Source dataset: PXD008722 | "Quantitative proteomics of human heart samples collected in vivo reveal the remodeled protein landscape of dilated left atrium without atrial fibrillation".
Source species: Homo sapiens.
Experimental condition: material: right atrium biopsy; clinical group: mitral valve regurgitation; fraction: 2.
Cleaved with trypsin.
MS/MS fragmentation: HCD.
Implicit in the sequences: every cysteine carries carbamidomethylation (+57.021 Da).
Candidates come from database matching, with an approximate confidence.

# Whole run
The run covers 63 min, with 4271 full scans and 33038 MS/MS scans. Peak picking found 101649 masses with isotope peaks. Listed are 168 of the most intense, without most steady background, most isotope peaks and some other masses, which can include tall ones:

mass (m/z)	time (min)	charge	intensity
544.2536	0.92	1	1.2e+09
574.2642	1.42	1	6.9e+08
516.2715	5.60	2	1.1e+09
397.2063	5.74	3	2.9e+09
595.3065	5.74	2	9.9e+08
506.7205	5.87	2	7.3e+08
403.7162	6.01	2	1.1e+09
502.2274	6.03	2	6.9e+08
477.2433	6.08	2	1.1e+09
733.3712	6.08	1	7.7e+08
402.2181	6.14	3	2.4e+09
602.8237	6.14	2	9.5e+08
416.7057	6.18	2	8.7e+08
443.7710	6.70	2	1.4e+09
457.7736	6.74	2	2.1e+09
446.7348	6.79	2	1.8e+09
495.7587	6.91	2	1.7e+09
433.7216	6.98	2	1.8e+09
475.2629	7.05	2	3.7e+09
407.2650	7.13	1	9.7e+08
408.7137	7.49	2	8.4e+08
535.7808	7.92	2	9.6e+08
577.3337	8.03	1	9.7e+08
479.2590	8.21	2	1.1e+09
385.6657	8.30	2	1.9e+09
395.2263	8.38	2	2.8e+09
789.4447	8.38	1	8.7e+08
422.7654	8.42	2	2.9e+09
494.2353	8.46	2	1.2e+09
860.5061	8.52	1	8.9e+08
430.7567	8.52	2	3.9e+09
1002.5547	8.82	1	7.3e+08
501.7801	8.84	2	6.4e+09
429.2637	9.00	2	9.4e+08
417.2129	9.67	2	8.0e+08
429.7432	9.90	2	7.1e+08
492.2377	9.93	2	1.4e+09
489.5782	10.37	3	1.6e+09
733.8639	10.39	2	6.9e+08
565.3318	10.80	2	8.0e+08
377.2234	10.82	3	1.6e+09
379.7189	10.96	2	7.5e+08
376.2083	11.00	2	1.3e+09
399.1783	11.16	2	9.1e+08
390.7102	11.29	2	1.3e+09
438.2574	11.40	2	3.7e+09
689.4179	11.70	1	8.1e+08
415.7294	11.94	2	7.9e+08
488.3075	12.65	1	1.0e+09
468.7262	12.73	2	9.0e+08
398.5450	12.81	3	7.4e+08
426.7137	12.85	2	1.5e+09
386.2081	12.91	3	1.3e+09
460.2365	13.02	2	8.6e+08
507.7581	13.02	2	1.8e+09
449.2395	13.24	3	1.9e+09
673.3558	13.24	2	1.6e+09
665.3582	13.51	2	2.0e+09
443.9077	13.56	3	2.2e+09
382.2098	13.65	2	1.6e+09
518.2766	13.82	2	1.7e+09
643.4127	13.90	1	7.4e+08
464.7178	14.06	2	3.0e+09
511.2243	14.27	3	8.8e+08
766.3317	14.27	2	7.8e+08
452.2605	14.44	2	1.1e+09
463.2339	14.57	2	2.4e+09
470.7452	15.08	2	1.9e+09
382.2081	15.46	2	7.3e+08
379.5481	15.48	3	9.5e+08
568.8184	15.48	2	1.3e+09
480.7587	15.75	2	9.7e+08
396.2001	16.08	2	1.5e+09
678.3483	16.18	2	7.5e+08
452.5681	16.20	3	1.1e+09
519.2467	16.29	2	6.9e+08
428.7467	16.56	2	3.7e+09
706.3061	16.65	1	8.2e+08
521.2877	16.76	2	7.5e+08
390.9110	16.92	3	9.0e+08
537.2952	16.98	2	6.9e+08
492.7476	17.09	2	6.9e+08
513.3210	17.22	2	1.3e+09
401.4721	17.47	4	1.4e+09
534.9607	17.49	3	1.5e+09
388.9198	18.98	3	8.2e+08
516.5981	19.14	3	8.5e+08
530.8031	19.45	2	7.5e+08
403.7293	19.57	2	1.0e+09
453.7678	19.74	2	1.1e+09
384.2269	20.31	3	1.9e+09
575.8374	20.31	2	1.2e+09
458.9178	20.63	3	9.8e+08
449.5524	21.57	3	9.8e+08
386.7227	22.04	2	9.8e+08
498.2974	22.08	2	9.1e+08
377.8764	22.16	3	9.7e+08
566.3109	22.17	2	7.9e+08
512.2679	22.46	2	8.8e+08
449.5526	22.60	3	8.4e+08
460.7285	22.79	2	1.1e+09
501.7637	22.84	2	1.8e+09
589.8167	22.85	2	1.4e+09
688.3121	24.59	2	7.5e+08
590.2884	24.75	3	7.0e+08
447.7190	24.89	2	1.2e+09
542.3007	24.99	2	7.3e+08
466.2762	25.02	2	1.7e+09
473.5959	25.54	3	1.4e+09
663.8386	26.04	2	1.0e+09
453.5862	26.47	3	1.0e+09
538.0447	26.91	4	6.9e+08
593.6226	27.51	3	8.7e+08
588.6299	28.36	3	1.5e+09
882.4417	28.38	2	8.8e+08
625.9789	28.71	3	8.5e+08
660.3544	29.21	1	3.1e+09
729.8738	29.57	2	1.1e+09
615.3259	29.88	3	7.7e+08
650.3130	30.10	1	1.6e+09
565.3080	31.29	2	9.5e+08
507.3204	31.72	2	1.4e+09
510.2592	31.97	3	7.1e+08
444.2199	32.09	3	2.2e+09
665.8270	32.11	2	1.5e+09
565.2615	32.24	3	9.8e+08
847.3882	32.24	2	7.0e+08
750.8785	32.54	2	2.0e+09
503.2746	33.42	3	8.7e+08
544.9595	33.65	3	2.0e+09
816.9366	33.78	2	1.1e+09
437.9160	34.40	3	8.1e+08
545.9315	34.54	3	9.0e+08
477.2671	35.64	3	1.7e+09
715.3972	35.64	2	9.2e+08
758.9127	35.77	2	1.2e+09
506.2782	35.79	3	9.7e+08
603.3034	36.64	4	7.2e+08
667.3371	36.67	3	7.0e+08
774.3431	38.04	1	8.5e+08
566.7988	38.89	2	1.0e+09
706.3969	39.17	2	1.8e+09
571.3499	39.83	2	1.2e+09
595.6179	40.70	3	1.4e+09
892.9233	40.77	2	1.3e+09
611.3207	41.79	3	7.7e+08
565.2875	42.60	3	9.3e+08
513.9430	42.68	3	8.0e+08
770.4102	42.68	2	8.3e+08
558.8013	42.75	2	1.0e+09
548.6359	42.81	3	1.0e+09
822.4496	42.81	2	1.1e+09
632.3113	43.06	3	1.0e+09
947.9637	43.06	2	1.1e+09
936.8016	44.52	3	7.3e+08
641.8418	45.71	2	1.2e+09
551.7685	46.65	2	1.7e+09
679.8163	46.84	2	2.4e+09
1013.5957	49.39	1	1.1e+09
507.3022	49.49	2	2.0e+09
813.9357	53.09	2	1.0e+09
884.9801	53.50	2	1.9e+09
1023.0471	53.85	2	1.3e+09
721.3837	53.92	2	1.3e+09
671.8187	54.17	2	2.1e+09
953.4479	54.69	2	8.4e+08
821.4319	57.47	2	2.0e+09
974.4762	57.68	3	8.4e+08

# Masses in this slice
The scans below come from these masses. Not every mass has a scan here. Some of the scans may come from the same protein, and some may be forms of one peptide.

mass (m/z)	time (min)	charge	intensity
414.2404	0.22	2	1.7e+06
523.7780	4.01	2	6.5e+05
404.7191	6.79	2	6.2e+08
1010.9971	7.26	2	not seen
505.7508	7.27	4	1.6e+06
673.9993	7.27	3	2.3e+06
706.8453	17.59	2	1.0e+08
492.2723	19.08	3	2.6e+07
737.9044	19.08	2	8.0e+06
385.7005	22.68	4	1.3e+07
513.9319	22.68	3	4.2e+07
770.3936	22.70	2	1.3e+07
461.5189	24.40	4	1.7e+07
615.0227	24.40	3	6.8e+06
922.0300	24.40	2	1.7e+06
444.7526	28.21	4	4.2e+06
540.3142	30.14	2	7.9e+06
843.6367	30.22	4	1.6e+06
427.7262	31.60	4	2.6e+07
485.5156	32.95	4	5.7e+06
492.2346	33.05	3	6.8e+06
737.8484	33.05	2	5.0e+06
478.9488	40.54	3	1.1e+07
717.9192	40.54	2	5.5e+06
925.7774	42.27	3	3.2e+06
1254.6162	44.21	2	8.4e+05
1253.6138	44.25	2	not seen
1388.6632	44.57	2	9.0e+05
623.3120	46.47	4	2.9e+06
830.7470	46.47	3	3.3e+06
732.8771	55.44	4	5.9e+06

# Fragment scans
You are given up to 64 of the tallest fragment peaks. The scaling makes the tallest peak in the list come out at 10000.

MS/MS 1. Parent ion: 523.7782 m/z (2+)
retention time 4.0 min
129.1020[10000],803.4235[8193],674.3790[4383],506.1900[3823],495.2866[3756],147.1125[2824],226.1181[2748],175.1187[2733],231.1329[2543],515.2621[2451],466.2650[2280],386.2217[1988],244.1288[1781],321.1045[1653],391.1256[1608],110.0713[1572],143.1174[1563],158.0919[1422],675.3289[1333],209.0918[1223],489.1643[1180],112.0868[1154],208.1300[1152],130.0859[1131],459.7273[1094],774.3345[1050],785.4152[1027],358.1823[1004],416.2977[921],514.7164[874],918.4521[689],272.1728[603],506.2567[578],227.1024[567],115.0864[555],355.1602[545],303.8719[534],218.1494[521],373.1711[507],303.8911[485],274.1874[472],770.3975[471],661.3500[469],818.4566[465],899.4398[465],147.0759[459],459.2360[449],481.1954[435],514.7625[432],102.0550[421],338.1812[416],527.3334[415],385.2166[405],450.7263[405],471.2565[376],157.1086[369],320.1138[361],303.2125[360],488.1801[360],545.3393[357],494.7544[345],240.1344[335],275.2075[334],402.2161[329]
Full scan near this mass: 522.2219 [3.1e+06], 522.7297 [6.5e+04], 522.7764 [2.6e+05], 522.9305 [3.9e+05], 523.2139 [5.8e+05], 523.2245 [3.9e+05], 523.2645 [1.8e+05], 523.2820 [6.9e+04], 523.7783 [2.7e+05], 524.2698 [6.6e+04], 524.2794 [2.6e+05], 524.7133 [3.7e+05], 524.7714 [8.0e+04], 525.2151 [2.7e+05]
Marked peaks:
- y1, 147.1125
- y2, 303.2125
- y3, 416.2977
- y4, 545.3393
- y5, 674.3790
- y6, 803.4235
- y6(2+), 402.2161
- y7(2+), 466.2650
- b2, 244.1288
- b3, 373.1711
- b7(2+), 450.7263
- y1-H2O, 129.1020
- y1-NH3, 130.0859
- y4-H2O, 527.3334
- y6-H2O, 785.4152
- b2-H2O, 226.1181
- b2-NH3, 227.1024
- b3-H2O, 355.1602
- p-NH3(2+), 515.2621
- imm. E, 102.0550
- imm. R-NH3, 112.0868
Call: DKEEEIRK
Match confidence: 0.99
From: Sodium/hydrogen exchanger 1 (SLC9A1, P19634) (or a close relative)

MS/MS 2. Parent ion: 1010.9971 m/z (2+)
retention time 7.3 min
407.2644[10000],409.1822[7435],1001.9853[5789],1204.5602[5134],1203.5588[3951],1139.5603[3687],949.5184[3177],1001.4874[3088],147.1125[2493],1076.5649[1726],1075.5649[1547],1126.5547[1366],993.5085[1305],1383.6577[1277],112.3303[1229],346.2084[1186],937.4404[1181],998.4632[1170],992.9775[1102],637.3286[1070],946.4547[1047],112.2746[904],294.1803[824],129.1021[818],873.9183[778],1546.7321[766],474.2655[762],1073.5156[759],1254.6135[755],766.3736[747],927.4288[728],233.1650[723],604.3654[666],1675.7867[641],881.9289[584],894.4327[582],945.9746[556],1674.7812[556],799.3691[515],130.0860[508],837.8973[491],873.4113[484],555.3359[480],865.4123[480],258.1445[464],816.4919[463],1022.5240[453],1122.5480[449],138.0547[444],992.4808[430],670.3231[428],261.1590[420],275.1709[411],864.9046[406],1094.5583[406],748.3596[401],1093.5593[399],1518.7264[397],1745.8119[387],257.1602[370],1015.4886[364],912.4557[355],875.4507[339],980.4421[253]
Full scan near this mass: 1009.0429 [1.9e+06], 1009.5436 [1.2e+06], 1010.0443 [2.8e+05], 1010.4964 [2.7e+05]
Marked peaks:
- y1, 147.1125
- y2, 275.1709
- y3, 346.2084
- y4, 474.2655
- y5, 637.3286
- y6, 766.3736
- y7, 894.4327
- y8, 1022.5240
- y9, 1093.5593
- y15(2+), 945.9746
- b5, 670.3231
- b6, 799.3691
- b7, 927.4288
- b8, 998.4632
- b9, 1126.5547
- b10, 1254.6135
- b11, 1383.6577
- b12, 1546.7321
- b13, 1674.7812
- b13(2+), 837.8973
- b14, 1745.8119
- b14(2+), 873.4113
- b15(2+), 937.4404
- y1-H2O, 129.1021
- y1-NH3, 130.0860
- y2-H2O, 257.1602
- y2-NH3, 258.1445
- y6-H2O, 748.3596
- b8-H2O, 980.4421
- b14-NH3(2+), 864.9046
- a12, 1518.7264
- p-H2O(2+), 1001.4874
- p-NH3(2+), 1001.9853
- b14-NH3(2+) M+1, 865.4123
- b14(2+) M+1, 873.9183
- y9 M+1, 1094.5583
- b13 M+1, 1675.7867
Call: EQQQREQAKQEYQAQK isolated at M+1
Match confidence: 0.99
From: Small ribosomal subunit protein mS27 (MRPS27, Q92552)

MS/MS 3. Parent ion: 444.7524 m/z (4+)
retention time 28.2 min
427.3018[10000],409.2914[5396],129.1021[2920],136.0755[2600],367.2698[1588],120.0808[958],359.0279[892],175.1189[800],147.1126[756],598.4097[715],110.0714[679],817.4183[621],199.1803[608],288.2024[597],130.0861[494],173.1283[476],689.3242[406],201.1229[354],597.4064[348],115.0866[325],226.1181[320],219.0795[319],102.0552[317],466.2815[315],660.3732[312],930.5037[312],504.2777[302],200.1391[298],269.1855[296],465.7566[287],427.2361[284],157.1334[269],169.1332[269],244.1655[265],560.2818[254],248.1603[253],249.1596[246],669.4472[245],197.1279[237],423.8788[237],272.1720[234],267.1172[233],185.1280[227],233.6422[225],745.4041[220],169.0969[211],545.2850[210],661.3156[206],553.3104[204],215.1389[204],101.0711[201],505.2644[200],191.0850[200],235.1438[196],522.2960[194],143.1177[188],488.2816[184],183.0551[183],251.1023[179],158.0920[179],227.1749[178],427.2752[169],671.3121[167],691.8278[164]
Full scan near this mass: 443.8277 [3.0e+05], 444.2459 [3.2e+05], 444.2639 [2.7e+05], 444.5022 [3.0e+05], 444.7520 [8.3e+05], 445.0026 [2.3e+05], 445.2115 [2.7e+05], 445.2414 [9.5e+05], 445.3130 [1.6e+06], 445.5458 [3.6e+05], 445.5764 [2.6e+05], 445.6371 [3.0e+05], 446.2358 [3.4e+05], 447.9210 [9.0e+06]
Marked peaks:
- y1, 147.1126
- y4, 560.2818
- y5, 689.3242
- y6, 817.4183
- y7, 930.5037
- y7(2+), 465.7566
- y8(2+), 522.2960
- b2, 200.1391
- y1-H2O, 129.1021
- y1-NH3, 130.0861
- y5-H2O, 671.3121
- imm. E, 102.0552
- imm. H, 110.0714
- imm. F, 120.0808
- imm. Y, 136.0755
Call: AKIANAYIIKEHFEK isolated at M+1
Match confidence: 0.98
From: Regulator of microtubule dynamics protein 1 (RMDN1, Q96DB5)

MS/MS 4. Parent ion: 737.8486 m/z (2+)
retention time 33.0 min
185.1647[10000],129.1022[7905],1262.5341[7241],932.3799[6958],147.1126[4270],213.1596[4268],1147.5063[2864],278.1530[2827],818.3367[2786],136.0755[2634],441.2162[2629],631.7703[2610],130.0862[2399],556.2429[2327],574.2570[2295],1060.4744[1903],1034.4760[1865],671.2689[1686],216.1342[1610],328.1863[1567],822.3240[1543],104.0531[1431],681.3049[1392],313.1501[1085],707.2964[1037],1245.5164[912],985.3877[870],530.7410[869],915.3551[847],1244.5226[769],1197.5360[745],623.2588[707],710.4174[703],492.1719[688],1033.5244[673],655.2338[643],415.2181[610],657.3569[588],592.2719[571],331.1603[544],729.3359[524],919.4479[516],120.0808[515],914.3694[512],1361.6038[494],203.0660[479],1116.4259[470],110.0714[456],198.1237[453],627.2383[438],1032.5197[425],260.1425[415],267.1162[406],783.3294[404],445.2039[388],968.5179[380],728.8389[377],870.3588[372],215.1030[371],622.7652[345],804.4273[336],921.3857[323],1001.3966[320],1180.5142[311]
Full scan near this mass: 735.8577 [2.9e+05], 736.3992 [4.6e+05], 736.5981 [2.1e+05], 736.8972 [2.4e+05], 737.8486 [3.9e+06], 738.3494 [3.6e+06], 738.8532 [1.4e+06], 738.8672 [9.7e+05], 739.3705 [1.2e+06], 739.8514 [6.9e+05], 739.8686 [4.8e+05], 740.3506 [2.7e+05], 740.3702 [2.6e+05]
Marked peaks:
- y1, 147.1126
- y2, 278.1530
- y3, 441.2162
- y4, 556.2429
- y5, 671.2689
- y6, 818.3367
- y7, 932.3799
- y8, 1060.4744
- y8(2+), 530.7410
- y9, 1147.5063
- y9(2+), 574.2570
- y10, 1262.5341
- y10(2+), 631.7703
- y11, 1361.6038
- y11(2+), 681.3049
- b2, 213.1596
- b3, 328.1863
- b4, 415.2181
- b6, 657.3569
- b7, 804.4273
- b8, 919.4479
- b9, 1034.4760
- b10, 1197.5360
- y1-H2O, 129.1022
- y1-NH3, 130.0862
- y2-H2O, 260.1425
- y7-H2O, 914.3694
- y7-NH3, 915.3551
- y10-H2O, 1244.5226
- y10-NH3, 1245.5164
- y10-H2O(2+), 622.7652
- y10-NH3(2+), 623.2588
- b10-NH3, 1180.5142
- a2, 185.1647
- p-H2O(2+), 728.8389
- p-NH3(2+), 729.3359
- internal SK-H2O, 198.1237
- internal DS, 203.0660
- internal VD, 215.1030
- internal SK, 216.1342
- internal DSK-H2O, 313.1501
- internal DSK, 331.1603
- internal DSKN, 445.2039
- internal NFDD, 492.1719
- imm. M, 104.0531
- imm. F, 120.0808
- imm. Y, 136.0755
Call: LVDSKNFDDYMK
Match confidence: 0.99
From: Fatty acid-binding protein, heart (FABP3, P05413)

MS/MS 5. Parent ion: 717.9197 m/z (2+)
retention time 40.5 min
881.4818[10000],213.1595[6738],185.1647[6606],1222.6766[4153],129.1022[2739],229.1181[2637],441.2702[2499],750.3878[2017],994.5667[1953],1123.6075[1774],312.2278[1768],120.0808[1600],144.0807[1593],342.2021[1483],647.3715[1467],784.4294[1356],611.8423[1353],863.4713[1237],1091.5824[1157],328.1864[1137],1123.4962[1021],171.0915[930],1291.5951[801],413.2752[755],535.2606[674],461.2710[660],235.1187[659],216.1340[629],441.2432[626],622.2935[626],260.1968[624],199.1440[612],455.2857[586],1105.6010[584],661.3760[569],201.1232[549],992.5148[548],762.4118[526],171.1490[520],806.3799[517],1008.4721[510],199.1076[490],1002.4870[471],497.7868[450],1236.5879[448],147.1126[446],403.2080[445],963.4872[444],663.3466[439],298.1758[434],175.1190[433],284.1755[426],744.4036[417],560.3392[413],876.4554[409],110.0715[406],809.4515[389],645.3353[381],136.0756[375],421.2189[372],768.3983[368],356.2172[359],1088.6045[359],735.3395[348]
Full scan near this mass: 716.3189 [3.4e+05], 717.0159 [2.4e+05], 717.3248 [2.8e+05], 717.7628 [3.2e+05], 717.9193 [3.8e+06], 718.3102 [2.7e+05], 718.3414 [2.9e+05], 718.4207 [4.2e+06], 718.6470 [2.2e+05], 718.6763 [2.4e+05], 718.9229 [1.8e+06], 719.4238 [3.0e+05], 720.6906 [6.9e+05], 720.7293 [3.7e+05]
Marked peaks:
- y2, 260.1968
- y4, 461.2710
- y5, 560.3392
- y6, 647.3715
- y7, 784.4294
- y8, 881.4818
- y8(2+), 441.2432
- y9, 994.5667
- y9(2+), 497.7868
- y10, 1123.6075
- y11, 1222.6766
- y11(2+), 611.8423
- y12(2+), 661.3760
- b2, 213.1595
- b3, 312.2278
- b4, 441.2702
- b10, 1088.6045
- y8-H2O, 863.4713
- y10-H2O, 1105.6010
- a2, 185.1647
- a4, 413.2752
- internal VV-CO, 171.1490
- internal VV, 199.1440
- internal VE-CO, 201.1232
- internal SK, 216.1340
- internal VE, 229.1181
- internal PH, 235.1187
- internal VVE, 328.1864
- internal VEL, 342.2021
- internal PHSV, 421.2189
- internal PHSVN, 535.2606
- internal PHSVNS, 622.2935
- imm. H, 110.0715
Call: IVVELPHSVNSKL
Match confidence: 0.99
From: Prostaglandin reductase 3 (PTGR3, Q8N4Q0)

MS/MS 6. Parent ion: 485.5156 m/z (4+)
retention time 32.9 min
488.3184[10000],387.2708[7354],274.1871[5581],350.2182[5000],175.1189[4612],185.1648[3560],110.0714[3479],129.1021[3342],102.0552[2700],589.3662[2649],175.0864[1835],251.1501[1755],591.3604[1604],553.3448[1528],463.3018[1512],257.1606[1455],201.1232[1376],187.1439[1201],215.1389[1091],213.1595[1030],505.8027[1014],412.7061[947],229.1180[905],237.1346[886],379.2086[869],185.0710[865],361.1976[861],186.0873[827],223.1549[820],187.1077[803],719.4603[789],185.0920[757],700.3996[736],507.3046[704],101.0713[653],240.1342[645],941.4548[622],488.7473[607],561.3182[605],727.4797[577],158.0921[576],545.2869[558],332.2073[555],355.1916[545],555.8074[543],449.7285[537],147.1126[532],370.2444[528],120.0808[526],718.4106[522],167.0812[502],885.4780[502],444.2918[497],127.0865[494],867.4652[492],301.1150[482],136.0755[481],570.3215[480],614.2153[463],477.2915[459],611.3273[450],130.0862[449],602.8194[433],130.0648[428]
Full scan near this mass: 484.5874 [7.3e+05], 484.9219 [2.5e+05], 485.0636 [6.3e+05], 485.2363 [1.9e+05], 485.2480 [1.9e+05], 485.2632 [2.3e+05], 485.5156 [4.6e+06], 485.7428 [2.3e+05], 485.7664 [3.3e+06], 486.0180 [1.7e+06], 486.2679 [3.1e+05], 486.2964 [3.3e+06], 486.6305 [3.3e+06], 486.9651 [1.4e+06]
Marked peaks:
- y1, 175.1189
- y2, 274.1871
- y3, 387.2708
- y4, 488.3184
- y5, 589.3662
- y6, 718.4106
- b2, 213.1595
- b3, 350.2182
- b4, 463.3018
- b5, 591.3604
- b6, 719.4603
- b10(2+), 611.3273
- y1-NH3, 158.0921
- y2-NH3, 257.1606
- y3-NH3, 370.2444
- y6-H2O, 700.3996
- y8-H2O, 885.4780
- b3-H2O, 332.2073
- a2, 185.1648
- internal GQ, 186.0873
- internal TL-CO, 187.1439
- internal TL, 215.1389
- internal HL-CO, 223.1549
- internal VH, 237.1346
- internal HL, 251.1501
- internal DGQ, 301.1150
- internal HLQ, 379.2086
- internal HLQK, 507.3046
- imm. Q, 101.0713
- imm. E, 102.0552
- imm. H, 110.0714
Call: LVHLQKW(ox)DGQETTLVR
Match confidence: 0.70
From: Fatty acid-binding protein, heart (FABP3, P05413), if the peptide is right

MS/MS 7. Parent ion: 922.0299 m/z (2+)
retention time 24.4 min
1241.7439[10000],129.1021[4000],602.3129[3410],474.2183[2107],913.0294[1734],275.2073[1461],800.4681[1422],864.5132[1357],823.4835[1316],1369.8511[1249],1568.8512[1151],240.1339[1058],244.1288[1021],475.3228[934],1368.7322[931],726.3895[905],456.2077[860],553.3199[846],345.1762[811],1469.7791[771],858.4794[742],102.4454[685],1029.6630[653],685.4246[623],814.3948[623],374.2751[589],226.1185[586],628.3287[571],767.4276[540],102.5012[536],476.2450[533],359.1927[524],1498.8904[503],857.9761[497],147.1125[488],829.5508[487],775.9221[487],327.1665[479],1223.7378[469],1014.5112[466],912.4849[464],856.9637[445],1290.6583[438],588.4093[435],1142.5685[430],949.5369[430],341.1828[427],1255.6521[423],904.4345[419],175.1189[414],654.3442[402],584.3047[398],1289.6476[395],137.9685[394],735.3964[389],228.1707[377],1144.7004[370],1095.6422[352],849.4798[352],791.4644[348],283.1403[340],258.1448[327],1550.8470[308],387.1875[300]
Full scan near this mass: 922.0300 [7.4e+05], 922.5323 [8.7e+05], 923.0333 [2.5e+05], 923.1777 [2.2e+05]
Marked peaks:
- y1, 147.1125
- y2, 275.2073
- y3, 374.2751
- y4, 475.3228
- y5, 588.4093
- y7, 829.5508
- y9, 1029.6630
- y10, 1144.7004
- y11, 1241.7439
- y12, 1369.8511
- y12(2+), 685.4246
- y13, 1498.8904
- y14(2+), 800.4681
- y15(2+), 864.5132
- b2, 244.1288
- b3, 345.1762
- b4, 474.2183
- b5, 602.3129
- b7, 814.3948
- b9, 1014.5112
- b10, 1142.5685
- b11, 1255.6521
- b11(2+), 628.3287
- b12, 1368.7322
- b13, 1469.7791
- b13(2+), 735.3964
- b14, 1568.8512
- y1-H2O, 129.1021
- y11-H2O, 1223.7378
- y14-H2O(2+), 791.4644
- b2-H2O, 226.1185
- b3-H2O, 327.1665
- b4-H2O, 456.2077
- b5-H2O, 584.3047
- b13-H2O(2+), 726.3895
- b14-H2O, 1550.8470
- b14-H2O(2+), 775.9221
- p-H2O(2+), 913.0294
- internal VK, 228.1707
- internal EK-H2O, 240.1339
- internal EK, 258.1448
- internal KPD, 341.1828
- internal KTE, 359.1927
- internal PDTVQL, 654.3442
Call: DKTEKPDTVQLLTVKK
Match confidence: 0.99
From: A-kinase anchor protein 12 (AKAP12, Q02952)

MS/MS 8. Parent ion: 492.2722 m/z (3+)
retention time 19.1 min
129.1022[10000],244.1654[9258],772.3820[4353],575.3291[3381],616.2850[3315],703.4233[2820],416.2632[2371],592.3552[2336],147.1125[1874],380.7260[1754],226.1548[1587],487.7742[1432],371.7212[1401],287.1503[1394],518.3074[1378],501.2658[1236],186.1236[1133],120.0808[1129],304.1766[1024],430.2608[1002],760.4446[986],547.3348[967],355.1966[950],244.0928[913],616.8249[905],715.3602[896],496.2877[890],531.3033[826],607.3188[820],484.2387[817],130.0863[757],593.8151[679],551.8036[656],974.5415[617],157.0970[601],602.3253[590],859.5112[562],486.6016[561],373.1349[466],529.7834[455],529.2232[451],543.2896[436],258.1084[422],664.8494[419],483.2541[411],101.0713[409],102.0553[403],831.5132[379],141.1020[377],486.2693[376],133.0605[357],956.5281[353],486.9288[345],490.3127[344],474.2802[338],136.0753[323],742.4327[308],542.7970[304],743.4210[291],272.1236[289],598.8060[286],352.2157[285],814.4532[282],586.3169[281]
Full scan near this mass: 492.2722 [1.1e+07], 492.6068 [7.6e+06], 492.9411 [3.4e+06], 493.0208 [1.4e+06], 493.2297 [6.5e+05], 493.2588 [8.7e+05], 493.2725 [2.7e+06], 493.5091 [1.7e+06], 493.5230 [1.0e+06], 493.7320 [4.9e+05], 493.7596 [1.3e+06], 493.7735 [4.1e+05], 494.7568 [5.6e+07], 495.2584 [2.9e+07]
Marked peaks:
- y1, 147.1125
- y2, 244.1654
- y4, 501.2658
- y6, 715.3602
- y7, 772.3820
- y11(2+), 586.3169
- b2, 304.1766
- b4, 518.3074
- b5, 575.3291
- b6, 703.4233
- b6(2+), 352.2157
- b7, 760.4446
- b7(2+), 380.7260
- b8, 859.5112
- b8(2+), 430.2608
- b9, 974.5415
- b9(2+), 487.7742
- b10(2+), 551.8036
- b12(2+), 664.8494
- y1-H2O, 129.1022
- y1-NH3, 130.0863
- y2-H2O, 226.1548
- y3-H2O, 355.1966
- y4-H2O, 483.2541
- y4-NH3, 484.2387
- b2-NH3, 287.1503
- b7-H2O, 742.4327
- b7-NH3, 743.4210
- b7-H2O(2+), 371.7212
- b9-H2O, 956.5281
- b10-H2O(2+), 542.7970
- b10-NH3(2+), 543.2896
- b11-H2O(2+), 607.3188
- a4, 490.3127
- a5, 547.3348
- a8, 831.5132
- p-H2O(3+), 486.2693
- internal GV, 157.0970
- internal GK, 186.1236
- internal DQ, 244.0928
- internal QE, 258.1084
- internal GVD, 272.1236
- internal DQE, 373.1349
- imm. Q, 101.0713
- imm. E, 102.0553
- imm. F, 120.0808
- p-H2O(3+) M+1, 486.6016
Call: FRLTGKGVDQEPK
Match confidence: 0.99
From: Cadherin-13 (CDH13, P55290)

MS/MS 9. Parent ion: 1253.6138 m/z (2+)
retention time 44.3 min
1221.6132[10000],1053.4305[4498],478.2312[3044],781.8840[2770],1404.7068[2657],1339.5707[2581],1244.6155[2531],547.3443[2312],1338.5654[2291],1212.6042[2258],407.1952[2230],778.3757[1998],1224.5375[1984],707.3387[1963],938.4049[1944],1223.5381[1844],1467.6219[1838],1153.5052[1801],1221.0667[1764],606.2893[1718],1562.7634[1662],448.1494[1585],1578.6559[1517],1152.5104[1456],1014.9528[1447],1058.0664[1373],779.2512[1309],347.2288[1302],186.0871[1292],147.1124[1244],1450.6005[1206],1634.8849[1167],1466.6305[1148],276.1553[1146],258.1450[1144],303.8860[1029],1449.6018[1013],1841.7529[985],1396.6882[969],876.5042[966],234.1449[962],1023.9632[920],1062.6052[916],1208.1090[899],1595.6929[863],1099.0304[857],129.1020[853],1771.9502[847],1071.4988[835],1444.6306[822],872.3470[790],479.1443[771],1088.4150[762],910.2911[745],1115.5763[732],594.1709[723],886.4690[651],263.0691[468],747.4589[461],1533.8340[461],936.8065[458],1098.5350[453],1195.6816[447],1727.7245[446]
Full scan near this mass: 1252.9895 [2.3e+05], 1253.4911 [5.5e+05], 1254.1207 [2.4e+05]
Marked peaks:
- y1, 147.1124
- y2, 234.1449
- y3, 347.2288
- y5, 547.3443
- y7, 747.4589
- y8, 876.5042
- y10, 1062.6052
- y14, 1533.8340
- y15, 1634.8849
- y16, 1771.9502
- y16(2+), 886.4690
- y19(2+), 1058.0664
- y20(2+), 1115.5763
- b7, 872.3470
- b9, 1088.4150
- b12, 1444.6306
- b18(2+), 1023.9632
- y1-H2O, 129.1020
- b18-H2O(2+), 1014.9528
- b19-H2O(2+), 1071.4988
- p-CH4SO(2+), 1221.6132
- p-H2O(2+), 1244.6155
Call: M(ox)EDTLEHTDKEVSVETVSILSK
Match confidence: 0.99
From: A-kinase anchor protein 12 (AKAP12, Q02952)
Probable second peptide in the scan: NADM(ox)SEDMQQDAVDCATQAMEK/2 at m/z 1252.49, with b2 186.0871, y2 276.1553, y3 407.1952, b4 448.1494, y4 478.2312, y5 606.2893, y6 707.3387, y7 778.3757, b7 779.2512, b8 910.2911, y8 938.4049, y9 1053.4305, y10 1152.5104, y11 1223.5381, y12 1338.5654, y13 1466.6305

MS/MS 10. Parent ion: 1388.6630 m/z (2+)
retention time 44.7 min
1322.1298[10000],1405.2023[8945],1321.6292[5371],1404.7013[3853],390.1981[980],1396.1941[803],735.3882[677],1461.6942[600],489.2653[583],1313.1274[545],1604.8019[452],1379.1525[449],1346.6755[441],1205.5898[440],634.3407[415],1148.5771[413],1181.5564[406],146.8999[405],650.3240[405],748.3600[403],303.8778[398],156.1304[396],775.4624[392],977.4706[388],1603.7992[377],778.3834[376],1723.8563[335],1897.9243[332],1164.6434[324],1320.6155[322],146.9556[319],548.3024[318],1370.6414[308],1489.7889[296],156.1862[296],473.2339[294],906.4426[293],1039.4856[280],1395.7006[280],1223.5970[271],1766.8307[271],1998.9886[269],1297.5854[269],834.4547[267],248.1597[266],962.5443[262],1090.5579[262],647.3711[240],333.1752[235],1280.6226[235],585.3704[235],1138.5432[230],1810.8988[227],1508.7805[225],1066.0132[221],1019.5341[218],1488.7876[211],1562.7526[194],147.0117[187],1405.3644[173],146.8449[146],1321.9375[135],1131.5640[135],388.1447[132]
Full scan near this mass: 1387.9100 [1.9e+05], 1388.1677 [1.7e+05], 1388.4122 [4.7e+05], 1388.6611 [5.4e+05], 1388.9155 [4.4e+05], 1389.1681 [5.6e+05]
Marked peaks:
- y2, 248.1597
- y6, 634.3407
- y7, 735.3882
- y8, 834.4547
- y9, 962.5443
- y11, 1164.6434
- y14, 1508.7805
- y17, 1723.8563
- y18, 1810.8988
- y19, 1897.9243
- y20, 1998.9886
- b4, 388.1447
- p-H2O(2+), 1379.1525
Call: SENGLEFTSSGSANTETTKVTGSLETK isolated at M+1
Match confidence: 0.90
From: Non-selective voltage-gated ion channel VDAC1 (VDAC1, P21796)

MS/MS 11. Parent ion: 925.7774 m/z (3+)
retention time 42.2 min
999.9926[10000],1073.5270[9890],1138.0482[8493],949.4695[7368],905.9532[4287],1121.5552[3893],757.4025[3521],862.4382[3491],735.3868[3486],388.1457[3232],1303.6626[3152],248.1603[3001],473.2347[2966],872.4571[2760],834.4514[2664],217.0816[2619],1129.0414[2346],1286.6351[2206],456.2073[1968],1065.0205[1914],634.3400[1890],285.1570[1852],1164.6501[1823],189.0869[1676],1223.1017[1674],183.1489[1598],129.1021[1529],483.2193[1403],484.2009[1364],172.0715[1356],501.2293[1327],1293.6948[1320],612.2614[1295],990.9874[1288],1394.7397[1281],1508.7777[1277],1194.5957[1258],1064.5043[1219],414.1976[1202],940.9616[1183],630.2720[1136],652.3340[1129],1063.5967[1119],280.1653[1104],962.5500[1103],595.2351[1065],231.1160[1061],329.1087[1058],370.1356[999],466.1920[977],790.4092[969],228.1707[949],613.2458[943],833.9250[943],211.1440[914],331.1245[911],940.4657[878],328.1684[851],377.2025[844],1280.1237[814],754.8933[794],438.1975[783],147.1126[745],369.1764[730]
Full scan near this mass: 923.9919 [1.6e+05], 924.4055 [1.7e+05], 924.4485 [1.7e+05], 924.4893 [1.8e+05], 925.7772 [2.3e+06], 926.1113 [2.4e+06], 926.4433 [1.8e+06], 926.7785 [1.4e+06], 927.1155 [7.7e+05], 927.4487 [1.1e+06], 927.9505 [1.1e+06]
Marked peaks:
- y1, 147.1126
- y2, 248.1603
- y3, 377.2025
- y6, 634.3400
- y7, 735.3868
- y8, 834.4514
- y9, 962.5500
- y10, 1063.5967
- y11, 1164.6501
- y12, 1293.6948
- y13, 1394.7397
- y14, 1508.7777
- y14(2+), 754.8933
- y15(2+), 790.4092
- y16(2+), 833.9250
- y17(2+), 862.4382
- y18(2+), 905.9532
- y19(2+), 949.4695
- y20(2+), 999.9926
- y21(2+), 1073.5270
- y22(2+), 1138.0482
- y23(2+), 1194.5957
- y24(2+), 1223.1017
- y25(2+), 1280.1237
- b2, 217.0816
- b3, 331.1245
- b4, 388.1457
- b5, 501.2293
- b6, 630.2720
- y1-H2O, 129.1021
- y19-H2O(2+), 940.4657
- y19-NH3(2+), 940.9616
- y20-H2O(2+), 990.9874
- y21-NH3(2+), 1065.0205
- y22-H2O(2+), 1129.0414
- b4-H2O, 370.1356
- b5-H2O, 483.2193
- b5-NH3, 484.2009
- b6-H2O, 612.2614
- b6-NH3, 613.2458
- a2, 189.0869
- a5, 473.2347
- internal NG, 172.0715
- internal KV, 228.1707
- internal NGL, 285.1570
- internal ENGL, 414.1976
Call: SENGLEFTSSGSANTETTKVTGSLETK
Match confidence: 0.99
From: Non-selective voltage-gated ion channel VDAC1 (VDAC1, P21796)

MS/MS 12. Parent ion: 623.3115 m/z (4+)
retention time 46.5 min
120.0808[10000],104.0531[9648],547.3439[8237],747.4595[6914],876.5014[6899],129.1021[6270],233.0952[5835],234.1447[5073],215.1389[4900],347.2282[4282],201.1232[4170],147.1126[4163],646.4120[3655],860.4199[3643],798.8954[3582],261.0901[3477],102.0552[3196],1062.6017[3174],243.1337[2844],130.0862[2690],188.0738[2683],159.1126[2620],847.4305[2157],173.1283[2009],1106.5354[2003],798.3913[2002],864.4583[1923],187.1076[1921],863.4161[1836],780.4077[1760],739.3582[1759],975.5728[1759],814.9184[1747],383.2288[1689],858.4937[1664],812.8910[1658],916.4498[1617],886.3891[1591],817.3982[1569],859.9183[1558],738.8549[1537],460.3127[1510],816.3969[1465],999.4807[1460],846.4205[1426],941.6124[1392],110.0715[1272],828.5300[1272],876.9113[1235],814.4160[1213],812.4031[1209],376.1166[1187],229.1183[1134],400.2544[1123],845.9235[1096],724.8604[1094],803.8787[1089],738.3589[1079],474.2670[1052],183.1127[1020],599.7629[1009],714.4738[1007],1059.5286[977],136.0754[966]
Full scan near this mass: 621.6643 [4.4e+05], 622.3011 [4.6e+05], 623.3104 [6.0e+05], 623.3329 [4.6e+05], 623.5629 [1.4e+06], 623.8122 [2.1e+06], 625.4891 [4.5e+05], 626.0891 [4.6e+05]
Against scan 9, the neutral mass is about 16.00 Da lighter. Recurring here: that scan's y1, y2, y3, y5, y7, y8 and y10.
Marked peaks:
- y1, 147.1126
- y2, 234.1447
- y3, 347.2282
- y4, 460.3127
- y5, 547.3439
- y6, 646.4120
- y7, 747.4595
- y8, 876.5014
- y9, 975.5728
- y10, 1062.6017
- b2, 261.0901
- b3, 376.1166
- y1-H2O, 129.1021
- y1-NH3, 130.0862
- y8-H2O, 858.4937
- a2, 233.0952
- internal VS-CO, 159.1126
- internal TV-CO, 173.1283
- internal TV-H2O, 183.1127
- internal VS, 187.1076
- internal TV, 201.1232
- internal TL, 215.1389
- internal EV, 229.1183
- internal LE, 243.1337
- imm. E, 102.0552
- imm. M, 104.0531
- imm. H, 110.0715
Call: MEDTLEHTDKEVSVETVSILSK
Match confidence: 0.99
From: A-kinase anchor protein 12 (AKAP12, Q02952)

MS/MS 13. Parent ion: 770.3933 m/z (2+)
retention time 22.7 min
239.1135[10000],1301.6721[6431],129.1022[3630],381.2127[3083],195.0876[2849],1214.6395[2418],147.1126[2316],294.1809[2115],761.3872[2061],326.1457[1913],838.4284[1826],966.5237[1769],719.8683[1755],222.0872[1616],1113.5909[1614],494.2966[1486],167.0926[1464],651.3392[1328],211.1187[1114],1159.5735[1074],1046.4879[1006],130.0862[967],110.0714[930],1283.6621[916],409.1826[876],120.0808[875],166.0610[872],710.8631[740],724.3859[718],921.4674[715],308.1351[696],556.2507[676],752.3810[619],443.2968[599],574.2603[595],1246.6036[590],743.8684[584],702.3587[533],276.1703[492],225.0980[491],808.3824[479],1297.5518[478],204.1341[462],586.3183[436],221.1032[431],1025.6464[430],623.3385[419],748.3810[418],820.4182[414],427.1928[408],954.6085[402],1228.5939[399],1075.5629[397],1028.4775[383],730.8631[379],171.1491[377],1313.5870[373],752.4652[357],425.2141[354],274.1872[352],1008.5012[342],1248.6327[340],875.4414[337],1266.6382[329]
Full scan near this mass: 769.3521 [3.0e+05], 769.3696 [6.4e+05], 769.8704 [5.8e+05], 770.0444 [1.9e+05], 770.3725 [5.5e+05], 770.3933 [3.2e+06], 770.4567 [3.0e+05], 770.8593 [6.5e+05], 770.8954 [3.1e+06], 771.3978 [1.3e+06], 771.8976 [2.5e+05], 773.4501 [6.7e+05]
Marked peaks:
- y1, 147.1126
- y2, 294.1809
- y3, 381.2127
- y4, 494.2966
- y5, 623.3385
- y6, 724.3859
- y7, 838.4284
- y8, 966.5237
- y9, 1113.5909
- y10, 1214.6395
- y11, 1301.6721
- y11(2+), 651.3392
- y12(2+), 719.8683
- b2, 239.1135
- b3, 326.1457
- b4, 427.1928
- b5, 574.2603
- b6, 702.3587
- b9, 1046.4879
- b10, 1159.5735
- b11, 1246.6036
- y1-H2O, 129.1022
- y1-NH3, 130.0862
- y2-H2O, 276.1703
- y7-H2O, 820.4182
- y11-H2O, 1283.6621
- y12-H2O(2+), 710.8631
- b2-H2O, 221.1032
- b3-H2O, 308.1351
- b4-H2O, 409.1826
- b5-H2O, 556.2507
- b9-H2O, 1028.4775
- b11-H2O, 1228.5939
- a2, 211.1187
- p-H2O(2+), 761.3872
- internal HS, 225.0980
- imm. H, 110.0714
- imm. F, 120.0808
Call: THSTFKNTEISFK
Match confidence: 0.99
From: Fatty acid-binding protein, heart (FABP3, P05413)

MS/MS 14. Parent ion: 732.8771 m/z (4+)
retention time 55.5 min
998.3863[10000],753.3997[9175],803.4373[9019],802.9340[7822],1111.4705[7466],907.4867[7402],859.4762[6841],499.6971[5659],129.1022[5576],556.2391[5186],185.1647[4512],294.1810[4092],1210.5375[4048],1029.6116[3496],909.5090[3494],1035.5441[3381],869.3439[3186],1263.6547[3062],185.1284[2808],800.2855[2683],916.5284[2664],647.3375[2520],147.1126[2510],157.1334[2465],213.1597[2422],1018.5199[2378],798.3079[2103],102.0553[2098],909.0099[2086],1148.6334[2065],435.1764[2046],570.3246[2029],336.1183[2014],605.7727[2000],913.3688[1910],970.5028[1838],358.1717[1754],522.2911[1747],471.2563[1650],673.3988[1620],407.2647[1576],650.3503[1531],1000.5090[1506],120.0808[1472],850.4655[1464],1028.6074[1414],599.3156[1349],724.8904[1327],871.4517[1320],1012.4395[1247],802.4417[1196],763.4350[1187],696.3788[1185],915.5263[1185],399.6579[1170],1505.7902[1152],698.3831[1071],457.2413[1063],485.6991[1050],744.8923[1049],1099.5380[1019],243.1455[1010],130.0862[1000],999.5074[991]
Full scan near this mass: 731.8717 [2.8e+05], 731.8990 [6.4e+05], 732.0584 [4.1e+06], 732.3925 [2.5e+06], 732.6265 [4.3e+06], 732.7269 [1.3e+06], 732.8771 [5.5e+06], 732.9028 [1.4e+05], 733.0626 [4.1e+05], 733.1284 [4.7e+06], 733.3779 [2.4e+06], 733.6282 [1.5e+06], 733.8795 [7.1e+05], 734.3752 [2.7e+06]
Marked peaks:
- y1, 147.1126
- y2, 294.1810
- y3, 407.2647
- y4, 522.2911
- y5, 650.3503
- y6, 763.4350
- y7, 850.4655
- y8, 907.4867
- y9, 1035.5441
- y10, 1148.6334
- y11, 1263.6547
- y12(2+), 696.3788
- y13(2+), 724.8904
- y14, 1505.7902
- y14(2+), 753.3997
- y15(2+), 802.9340
- y16(2+), 859.4762
- y17(2+), 909.0099
- b7, 798.3079
- b7(2+), 399.6579
- b8, 869.3439
- b8(2+), 435.1764
- b9, 998.3863
- b9(2+), 499.6971
- b10, 1111.4705
- b10(2+), 556.2391
- b11, 1210.5375
- b11(2+), 605.7727
- y1-H2O, 129.1022
- y1-NH3, 130.0862
- y9-NH3, 1018.5199
- y14-NH3(2+), 744.8923
- internal LV-CO, 185.1647
- internal LV, 213.1597
- internal GGK, 243.1455
- internal GGKD, 358.1717
- imm. E, 102.0553
- imm. F, 120.0808
- y15(2+) M+1, 803.4373
- y17(2+) M+1, 909.5090
Call: TPHAEDM(ox)AELVIVGGKDIQGSLQDIFK isolated at M+1
Match confidence: 0.95
From: Cadherin-13 (CDH13, P55290)

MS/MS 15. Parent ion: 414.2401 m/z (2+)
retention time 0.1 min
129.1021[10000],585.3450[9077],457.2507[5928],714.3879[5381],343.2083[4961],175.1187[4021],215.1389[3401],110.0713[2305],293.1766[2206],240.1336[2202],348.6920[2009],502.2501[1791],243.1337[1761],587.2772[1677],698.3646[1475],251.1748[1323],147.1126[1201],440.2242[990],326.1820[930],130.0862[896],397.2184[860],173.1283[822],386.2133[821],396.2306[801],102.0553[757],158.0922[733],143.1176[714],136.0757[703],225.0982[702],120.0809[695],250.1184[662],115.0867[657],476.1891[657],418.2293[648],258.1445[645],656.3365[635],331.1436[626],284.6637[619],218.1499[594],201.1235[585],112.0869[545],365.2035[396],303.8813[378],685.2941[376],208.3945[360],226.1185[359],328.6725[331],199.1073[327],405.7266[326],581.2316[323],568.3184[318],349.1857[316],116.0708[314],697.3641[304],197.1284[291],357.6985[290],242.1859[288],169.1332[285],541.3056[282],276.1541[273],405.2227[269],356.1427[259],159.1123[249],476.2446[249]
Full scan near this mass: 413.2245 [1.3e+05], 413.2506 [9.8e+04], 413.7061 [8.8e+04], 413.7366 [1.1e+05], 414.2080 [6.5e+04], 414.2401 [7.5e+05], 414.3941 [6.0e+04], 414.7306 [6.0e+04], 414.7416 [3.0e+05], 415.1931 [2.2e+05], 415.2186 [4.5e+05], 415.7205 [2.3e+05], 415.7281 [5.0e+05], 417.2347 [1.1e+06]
Marked peaks:
- y1, 175.1187
- y3, 343.2083
- y4, 457.2507
- y5, 585.3450
- y5(2+), 293.1766
- y6, 714.3879
- y6(2+), 357.6985
- b2, 243.1337
- y1-NH3, 158.0922
- y3-NH3, 326.1820
- y4-NH3, 440.2242
- y5-NH3, 568.3184
- y5-NH3(2+), 284.6637
- y6-NH3, 697.3641
- y6-H2O(2+), 348.6920
- y6-NH3(2+), 349.1857
- a2, 215.1389
- p-NH3(2+), 405.7266
- internal EK-H2O, 240.1336
- internal EK, 258.1445
- imm. E, 102.0553
- imm. R-NH3, 112.0869
Call: IEKNPAR
Match confidence: 0.99
From: Paraspeckle component 1 (PSPC1, Q8WXF1)

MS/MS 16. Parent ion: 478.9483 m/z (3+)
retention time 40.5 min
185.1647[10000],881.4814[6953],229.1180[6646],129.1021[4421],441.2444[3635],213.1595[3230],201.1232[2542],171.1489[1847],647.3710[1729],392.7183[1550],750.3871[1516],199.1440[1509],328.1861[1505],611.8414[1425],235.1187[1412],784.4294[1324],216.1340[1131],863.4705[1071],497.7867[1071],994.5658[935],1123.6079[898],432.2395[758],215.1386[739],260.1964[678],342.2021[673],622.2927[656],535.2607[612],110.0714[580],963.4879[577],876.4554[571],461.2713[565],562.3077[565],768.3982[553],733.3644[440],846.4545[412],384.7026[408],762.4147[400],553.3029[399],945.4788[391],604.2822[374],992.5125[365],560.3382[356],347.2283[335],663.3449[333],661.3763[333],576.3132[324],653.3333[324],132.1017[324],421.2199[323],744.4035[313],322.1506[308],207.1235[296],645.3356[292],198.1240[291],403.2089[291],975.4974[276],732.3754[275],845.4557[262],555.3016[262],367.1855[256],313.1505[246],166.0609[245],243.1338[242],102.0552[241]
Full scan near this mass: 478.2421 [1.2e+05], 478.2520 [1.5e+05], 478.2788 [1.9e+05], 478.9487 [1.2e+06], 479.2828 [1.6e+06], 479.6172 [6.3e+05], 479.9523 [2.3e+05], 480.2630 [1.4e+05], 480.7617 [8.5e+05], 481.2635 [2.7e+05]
The same neutral mass as scan 5, at another charge and at about the same time. Shared peaks include that scan's y7, y8, y8(2+), y9, y9(2+), y10, y11(2+) and y12(2+).
Marked peaks:
- y1, 132.1017
- y2, 260.1964
- y3, 347.2283
- y4, 461.2713
- y5, 560.3382
- y6, 647.3710
- y7, 784.4294
- y7(2+), 392.7183
- y8, 881.4814
- y8(2+), 441.2444
- y9, 994.5658
- y9(2+), 497.7867
- y10, 1123.6079
- y10(2+), 562.3077
- y11(2+), 611.8414
- y12(2+), 661.3763
- b2, 213.1595
- y8-H2O, 863.4705
- y8-H2O(2+), 432.2395
- y10-H2O(2+), 553.3029
- a2, 185.1647
- internal VV-CO, 171.1489
- internal SK-H2O, 198.1240
- internal VV, 199.1440
- internal VE-CO, 201.1232
- internal PH-CO, 207.1235
- internal EL-CO, 215.1386
- internal SK, 216.1340
- internal VE, 229.1180
- internal PH, 235.1187
- internal EL, 243.1338
- internal PHS, 322.1506
- internal VVE, 328.1861
- internal VEL, 342.2021
- internal PHSV, 421.2199
- internal PHSVN, 535.2607
- internal PHSVNS, 622.2927
- imm. E, 102.0552
- imm. H, 110.0714
Call: IVVELPHSVNSKL
Match confidence: 0.99
From: Prostaglandin reductase 3 (PTGR3, Q8N4Q0)

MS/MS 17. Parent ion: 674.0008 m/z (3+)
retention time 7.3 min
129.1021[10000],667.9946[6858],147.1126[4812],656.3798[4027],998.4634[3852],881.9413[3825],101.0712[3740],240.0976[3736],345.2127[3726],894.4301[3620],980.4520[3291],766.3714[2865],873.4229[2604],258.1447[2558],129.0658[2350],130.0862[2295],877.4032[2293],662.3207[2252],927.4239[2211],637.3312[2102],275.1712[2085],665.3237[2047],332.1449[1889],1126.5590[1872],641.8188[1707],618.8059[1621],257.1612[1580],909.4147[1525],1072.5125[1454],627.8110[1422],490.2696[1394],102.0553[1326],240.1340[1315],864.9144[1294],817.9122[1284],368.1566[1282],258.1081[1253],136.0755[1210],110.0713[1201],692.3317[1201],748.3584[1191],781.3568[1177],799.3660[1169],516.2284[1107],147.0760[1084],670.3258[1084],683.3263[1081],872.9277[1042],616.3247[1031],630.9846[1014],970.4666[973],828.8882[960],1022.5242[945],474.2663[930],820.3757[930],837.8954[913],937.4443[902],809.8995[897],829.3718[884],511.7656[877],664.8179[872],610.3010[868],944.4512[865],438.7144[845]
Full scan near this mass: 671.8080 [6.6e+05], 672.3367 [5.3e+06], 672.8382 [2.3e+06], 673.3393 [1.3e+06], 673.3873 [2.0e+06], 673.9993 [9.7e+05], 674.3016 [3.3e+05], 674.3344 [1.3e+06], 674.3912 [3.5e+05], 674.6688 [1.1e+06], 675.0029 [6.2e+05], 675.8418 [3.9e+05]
Marked peaks:
- y1, 147.1126
- y2, 275.1712
- y4, 474.2663
- y5, 637.3312
- y6, 766.3714
- y7, 894.4301
- y8, 1022.5242
- y8(2+), 511.7656
- y13(2+), 817.9122
- y14(2+), 881.9413
- y15(3+), 630.9846
- b2, 258.1081
- b5, 670.3258
- b6, 799.3660
- b7, 927.4239
- b8, 998.4634
- b9, 1126.5590
- b10(2+), 627.8110
- b11(2+), 692.3317
- b13(2+), 837.8954
- b15(2+), 937.4443
- y1-H2O, 129.1021
- y1-NH3, 130.0862
- y2-H2O, 257.1612
- y2-NH3, 258.1447
- y6-H2O, 748.3584
- y7-NH3, 877.4032
- y7-H2O(2+), 438.7144
- b2-H2O, 240.0976
- b3-H2O, 368.1566
- b6-H2O, 781.3568
- b7-H2O, 909.4147
- b8-H2O, 980.4520
- b10-H2O(2+), 618.8059
- b11-H2O(2+), 683.3263
- b13-H2O(2+), 828.8882
- a1, 102.0553
- a8, 970.4666
- p-H2O(3+), 667.9946
- imm. Q, 101.0712
- imm. Y, 136.0755
Call: EQQQREQAKQEYQAQK
Match confidence: 0.99
From: Small ribosomal subunit protein mS27 (MRPS27, Q92552)

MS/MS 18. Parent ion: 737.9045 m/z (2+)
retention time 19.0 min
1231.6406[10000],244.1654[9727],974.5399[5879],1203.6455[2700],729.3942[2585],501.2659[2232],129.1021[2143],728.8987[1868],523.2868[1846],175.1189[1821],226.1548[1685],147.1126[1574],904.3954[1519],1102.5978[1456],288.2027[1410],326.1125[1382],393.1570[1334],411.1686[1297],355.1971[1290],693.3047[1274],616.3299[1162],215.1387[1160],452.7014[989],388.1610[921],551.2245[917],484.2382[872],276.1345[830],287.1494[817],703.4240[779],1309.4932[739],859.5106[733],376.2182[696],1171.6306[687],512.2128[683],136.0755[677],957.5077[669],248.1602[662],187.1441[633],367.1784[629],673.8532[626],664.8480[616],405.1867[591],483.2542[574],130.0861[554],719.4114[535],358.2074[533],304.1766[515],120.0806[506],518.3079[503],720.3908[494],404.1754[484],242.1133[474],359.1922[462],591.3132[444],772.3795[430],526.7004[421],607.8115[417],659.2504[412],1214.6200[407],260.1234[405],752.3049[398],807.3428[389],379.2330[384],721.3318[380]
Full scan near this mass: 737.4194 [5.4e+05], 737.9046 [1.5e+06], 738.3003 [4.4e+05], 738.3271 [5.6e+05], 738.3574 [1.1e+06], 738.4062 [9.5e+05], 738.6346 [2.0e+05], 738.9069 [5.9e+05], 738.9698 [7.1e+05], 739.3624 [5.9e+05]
Same neutral mass as scan 8, at another charge and at about the same time. The peaks in common include scan 8's b6, b8, b9, b12(2+), y1, y2, y4 and y7.
Marked peaks:
- y1, 147.1126
- y2, 244.1654
- y4, 501.2659
- y7, 772.3795
- y9, 957.5077
- y11, 1171.6306
- b2, 304.1766
- b4, 518.3079
- b6, 703.4240
- b8, 859.5106
- b9, 974.5399
- b10, 1102.5978
- b11, 1231.6406
- b11(2+), 616.3299
- b12(2+), 664.8480
- y1-H2O, 129.1021
- y1-NH3, 130.0861
- y2-H2O, 226.1548
- y3-H2O, 355.1971
- y4-H2O, 483.2542
- y4-NH3, 484.2382
- b2-NH3, 287.1494
- b11-NH3, 1214.6200
- b11-NH3(2+), 607.8115
- a11, 1203.6455
- p-H2O(2+), 728.8987
- p-NH3(2+), 729.3942
- internal LT-CO, 187.1441
- internal LT, 215.1387
- imm. F, 120.0806
Call: FRLTGKGVDQEPK
Match confidence: 0.99
From: Cadherin-13 (CDH13, P55290)

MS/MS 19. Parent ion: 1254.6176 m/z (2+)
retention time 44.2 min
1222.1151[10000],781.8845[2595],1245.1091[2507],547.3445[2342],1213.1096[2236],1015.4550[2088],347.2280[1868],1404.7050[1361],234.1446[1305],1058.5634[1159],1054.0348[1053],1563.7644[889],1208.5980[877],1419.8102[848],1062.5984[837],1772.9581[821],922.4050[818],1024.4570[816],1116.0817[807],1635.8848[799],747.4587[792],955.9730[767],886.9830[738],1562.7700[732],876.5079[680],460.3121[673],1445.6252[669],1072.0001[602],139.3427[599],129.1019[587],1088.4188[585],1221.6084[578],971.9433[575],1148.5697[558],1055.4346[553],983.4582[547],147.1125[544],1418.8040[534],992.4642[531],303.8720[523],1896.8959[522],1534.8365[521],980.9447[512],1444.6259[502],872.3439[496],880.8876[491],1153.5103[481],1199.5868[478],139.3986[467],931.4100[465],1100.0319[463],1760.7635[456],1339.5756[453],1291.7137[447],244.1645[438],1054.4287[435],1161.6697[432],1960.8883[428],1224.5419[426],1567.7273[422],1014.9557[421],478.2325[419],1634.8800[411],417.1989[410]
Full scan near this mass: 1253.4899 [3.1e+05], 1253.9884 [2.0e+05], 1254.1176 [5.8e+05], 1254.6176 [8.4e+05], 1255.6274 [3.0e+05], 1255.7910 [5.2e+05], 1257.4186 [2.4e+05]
Marked peaks:
- y1, 147.1125
- y2, 234.1446
- y3, 347.2280
- y4, 460.3121
- y5, 547.3445
- y7, 747.4587
- y8, 876.5079
- y10, 1062.5984
- y11, 1161.6697
- y13, 1418.8040
- y15, 1634.8800
- b7, 872.3439
- b9, 1088.4188
- b12, 1444.6259
- y1-H2O, 129.1019
- b16-NH3(2+), 922.4050
- b18-H2O(2+), 1014.9557
- b18-NH3(2+), 1015.4550
- p-CH4SO(2+), 1221.6084
- p-NH3(2+), 1245.1091
- internal SVET, 417.1989
- p-CH4SO(2+) M+1, 1222.1151
- y13 M+1, 1419.8102
- b12 M+1, 1445.6252
- y15 M+1, 1635.8848
Call: M(ox)EDTLEHTDKEVSVETVSILSK isolated at M+2
Match confidence: 0.98
From: A-kinase anchor protein 12 (AKAP12, Q02952)

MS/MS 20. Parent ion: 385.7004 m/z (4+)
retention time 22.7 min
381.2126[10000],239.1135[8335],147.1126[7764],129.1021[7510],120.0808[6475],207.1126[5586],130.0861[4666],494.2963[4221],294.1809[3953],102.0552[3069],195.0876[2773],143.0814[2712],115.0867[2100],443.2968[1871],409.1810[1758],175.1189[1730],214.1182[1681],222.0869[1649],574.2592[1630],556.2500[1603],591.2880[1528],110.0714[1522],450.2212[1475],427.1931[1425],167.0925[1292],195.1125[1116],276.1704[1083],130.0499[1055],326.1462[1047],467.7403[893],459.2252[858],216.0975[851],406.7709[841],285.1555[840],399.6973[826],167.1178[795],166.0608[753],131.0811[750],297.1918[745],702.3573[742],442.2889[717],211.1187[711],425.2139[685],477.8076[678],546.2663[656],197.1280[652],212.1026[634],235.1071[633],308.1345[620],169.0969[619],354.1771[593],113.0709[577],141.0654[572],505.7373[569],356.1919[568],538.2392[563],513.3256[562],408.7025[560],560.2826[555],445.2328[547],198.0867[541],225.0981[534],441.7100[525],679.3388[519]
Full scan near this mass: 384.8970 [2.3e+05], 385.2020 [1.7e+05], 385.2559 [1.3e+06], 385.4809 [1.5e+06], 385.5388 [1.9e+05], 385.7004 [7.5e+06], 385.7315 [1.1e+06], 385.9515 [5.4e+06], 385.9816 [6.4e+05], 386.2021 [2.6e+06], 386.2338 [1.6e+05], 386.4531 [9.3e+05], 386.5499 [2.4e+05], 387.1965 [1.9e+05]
The same neutral mass as scan 13, in a different charge state and at about the same time. Shared peaks include scan 13's b3, b4, b5, b6, y1, y2, y3 and y4.
Marked peaks:
- y1, 147.1126
- y2, 294.1809
- y3, 381.2126
- y4, 494.2963
- b2, 239.1135
- b3, 326.1462
- b4, 427.1931
- b5, 574.2592
- b6, 702.3573
- b7(2+), 408.7025
- b8(2+), 459.2252
- y1-H2O, 129.1021
- y1-NH3, 130.0861
- y2-H2O, 276.1704
- b3-H2O, 308.1345
- b4-H2O, 409.1810
- b5-H2O, 556.2500
- b7-H2O(2+), 399.6973
- b8-H2O(2+), 450.2212
- a2, 211.1187
- a5, 546.2663
- internal NT-H2O, 198.0867
- internal SF-CO, 207.1126
- internal NT, 216.0975
- internal HS, 225.0981
- internal SF, 235.1071
- imm. E, 102.0552
- imm. H, 110.0714
- imm. F, 120.0808
Call: THSTFKNTEISFK
Match confidence: 0.99
From: Fatty acid-binding protein, heart (FABP3, P05413)

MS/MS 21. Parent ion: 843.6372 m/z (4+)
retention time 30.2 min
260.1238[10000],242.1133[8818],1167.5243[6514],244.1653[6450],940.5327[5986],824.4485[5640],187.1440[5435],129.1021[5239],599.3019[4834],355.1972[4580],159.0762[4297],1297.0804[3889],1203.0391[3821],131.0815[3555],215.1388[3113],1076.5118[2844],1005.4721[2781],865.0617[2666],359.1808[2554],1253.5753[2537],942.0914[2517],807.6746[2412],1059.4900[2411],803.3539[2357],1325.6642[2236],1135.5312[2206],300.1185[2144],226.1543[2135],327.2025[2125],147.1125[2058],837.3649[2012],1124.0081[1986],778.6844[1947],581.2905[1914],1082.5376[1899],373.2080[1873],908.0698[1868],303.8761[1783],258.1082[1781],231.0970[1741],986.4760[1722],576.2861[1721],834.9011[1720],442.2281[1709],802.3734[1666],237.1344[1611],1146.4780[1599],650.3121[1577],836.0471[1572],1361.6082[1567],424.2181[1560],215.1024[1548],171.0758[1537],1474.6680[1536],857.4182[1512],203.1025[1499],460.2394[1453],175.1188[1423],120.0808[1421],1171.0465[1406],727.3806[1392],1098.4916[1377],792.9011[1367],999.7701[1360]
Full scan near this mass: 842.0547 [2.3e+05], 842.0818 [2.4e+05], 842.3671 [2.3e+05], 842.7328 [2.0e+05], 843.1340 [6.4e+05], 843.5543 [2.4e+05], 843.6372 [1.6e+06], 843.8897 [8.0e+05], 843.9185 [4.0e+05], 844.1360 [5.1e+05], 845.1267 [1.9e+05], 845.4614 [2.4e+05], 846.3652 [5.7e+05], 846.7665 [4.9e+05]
Marked peaks:
- y1, 147.1125
- y2, 244.1653
- y5, 599.3019
- y7, 824.4485
- y9, 1082.5376
- y12, 1325.6642
- y13(2+), 727.3806
- y14(2+), 792.9011
- y15(2+), 857.4182
- y18(2+), 1059.4900
- y19(2+), 1124.0081
- y20(2+), 1167.5243
- y20(3+), 778.6844
- y21(2+), 1203.0391
- y21(3+), 802.3734
- y22(2+), 1253.5753
- y22(3+), 836.0471
- y23(2+), 1297.0804
- y23(3+), 865.0617
- y24(2+), 1361.6082
- y24(3+), 908.0698
- b2, 159.0762
- b3, 260.1238
- b4, 373.2080
- b5, 460.2394
- b28(3+), 999.7701
- y1-H2O, 129.1021
- y2-H2O, 226.1543
- y5-H2O, 581.2905
- y20-CH4SO(2+), 1135.5312
- y21-CH4SO(2+), 1171.0465
- b3-H2O, 242.1133
- b4-H2O, 355.1972
- b5-H2O, 442.2281
- a2, 131.0815
- internal TL-CO, 187.1440
- internal TE-CO, 203.1025
- internal TL, 215.1388
- internal TE, 231.0970
- internal QE, 258.1082
Call: SATLSSTESTASEM(ox)QEEMKGSVEEPKPEEPK isolated at M+2
Match confidence: 0.95
From: A-kinase anchor protein 12 (AKAP12, Q02952)

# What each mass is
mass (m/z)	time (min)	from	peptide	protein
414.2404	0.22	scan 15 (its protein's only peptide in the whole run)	IEKNPAR	PSPC1 (rests on one peptide)
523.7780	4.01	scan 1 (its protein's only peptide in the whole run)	DKEEEIRK	SLC9A1 (or a close relative) (rests on one peptide)
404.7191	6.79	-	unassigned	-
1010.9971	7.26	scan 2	EQQQREQAKQEYQAQK isolated at M+1	MRPS27
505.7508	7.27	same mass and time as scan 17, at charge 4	EQQQREQAKQEYQAQK	MRPS27
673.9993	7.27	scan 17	EQQQREQAKQEYQAQK	MRPS27
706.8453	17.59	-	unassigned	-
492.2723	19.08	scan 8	FRLTGKGVDQEPK	CDH13
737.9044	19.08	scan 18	FRLTGKGVDQEPK	CDH13
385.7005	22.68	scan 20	THSTFKNTEISFK	FABP3
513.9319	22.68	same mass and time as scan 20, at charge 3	THSTFKNTEISFK	FABP3
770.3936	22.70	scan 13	THSTFKNTEISFK	FABP3
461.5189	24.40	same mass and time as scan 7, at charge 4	DKTEKPDTVQLLTVKK	AKAP12
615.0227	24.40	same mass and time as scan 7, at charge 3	DKTEKPDTVQLLTVKK	AKAP12
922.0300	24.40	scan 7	DKTEKPDTVQLLTVKK	AKAP12
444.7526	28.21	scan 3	AKIANAYIIKEHFEK isolated at M+1	RMDN1
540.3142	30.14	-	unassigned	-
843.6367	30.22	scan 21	SATLSSTESTASEM(ox)QEEMKGSVEEPKPEEPK isolated at M+2	AKAP12
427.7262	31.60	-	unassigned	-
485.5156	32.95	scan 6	LVHLQKW(ox)DGQETTLVR (uncertain)	FABP3, if the peptide is right
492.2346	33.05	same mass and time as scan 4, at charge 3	LVDSKNFDDYMK	FABP3
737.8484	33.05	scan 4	LVDSKNFDDYMK	FABP3
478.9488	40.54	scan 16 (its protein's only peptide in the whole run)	IVVELPHSVNSKL	PTGR3 (rests on one peptide)
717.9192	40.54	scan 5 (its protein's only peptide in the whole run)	IVVELPHSVNSKL	PTGR3 (rests on one peptide)
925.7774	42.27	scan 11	SENGLEFTSSGSANTETTKVTGSLETK	VDAC1
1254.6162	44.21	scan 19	M(ox)EDTLEHTDKEVSVETVSILSK isolated at M+2	AKAP12
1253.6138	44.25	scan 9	M(ox)EDTLEHTDKEVSVETVSILSK	AKAP12
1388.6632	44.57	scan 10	SENGLEFTSSGSANTETTKVTGSLETK isolated at M+1	VDAC1
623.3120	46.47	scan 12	MEDTLEHTDKEVSVETVSILSK	AKAP12
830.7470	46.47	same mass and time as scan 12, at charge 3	MEDTLEHTDKEVSVETVSILSK	AKAP12
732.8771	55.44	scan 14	TPHAEDM(ox)AELVIVGGKDIQGSLQDIFK isolated at M+1	CDH13

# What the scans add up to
- Scans 4, 13 and 20: 2 peptides of Fatty acid-binding protein, heart (FABP3, P05413). These scans cover residues 11-22 and 54-66 of its 133 residues. Scan 6 may belong here too.
- Scans 7, 9, 12, 19 and 21: 3 peptides of A-kinase anchor protein 12 (AKAP12, Q02952). These scans cover residues 188-203, 640-670 and 1239-1260 of its 1782 residues.
- Scans 8, 14 and 18: 2 peptides of Cadherin-13 (CDH13, P55290). These scans cover residues 100-126 and 173-185 of its 713 residues.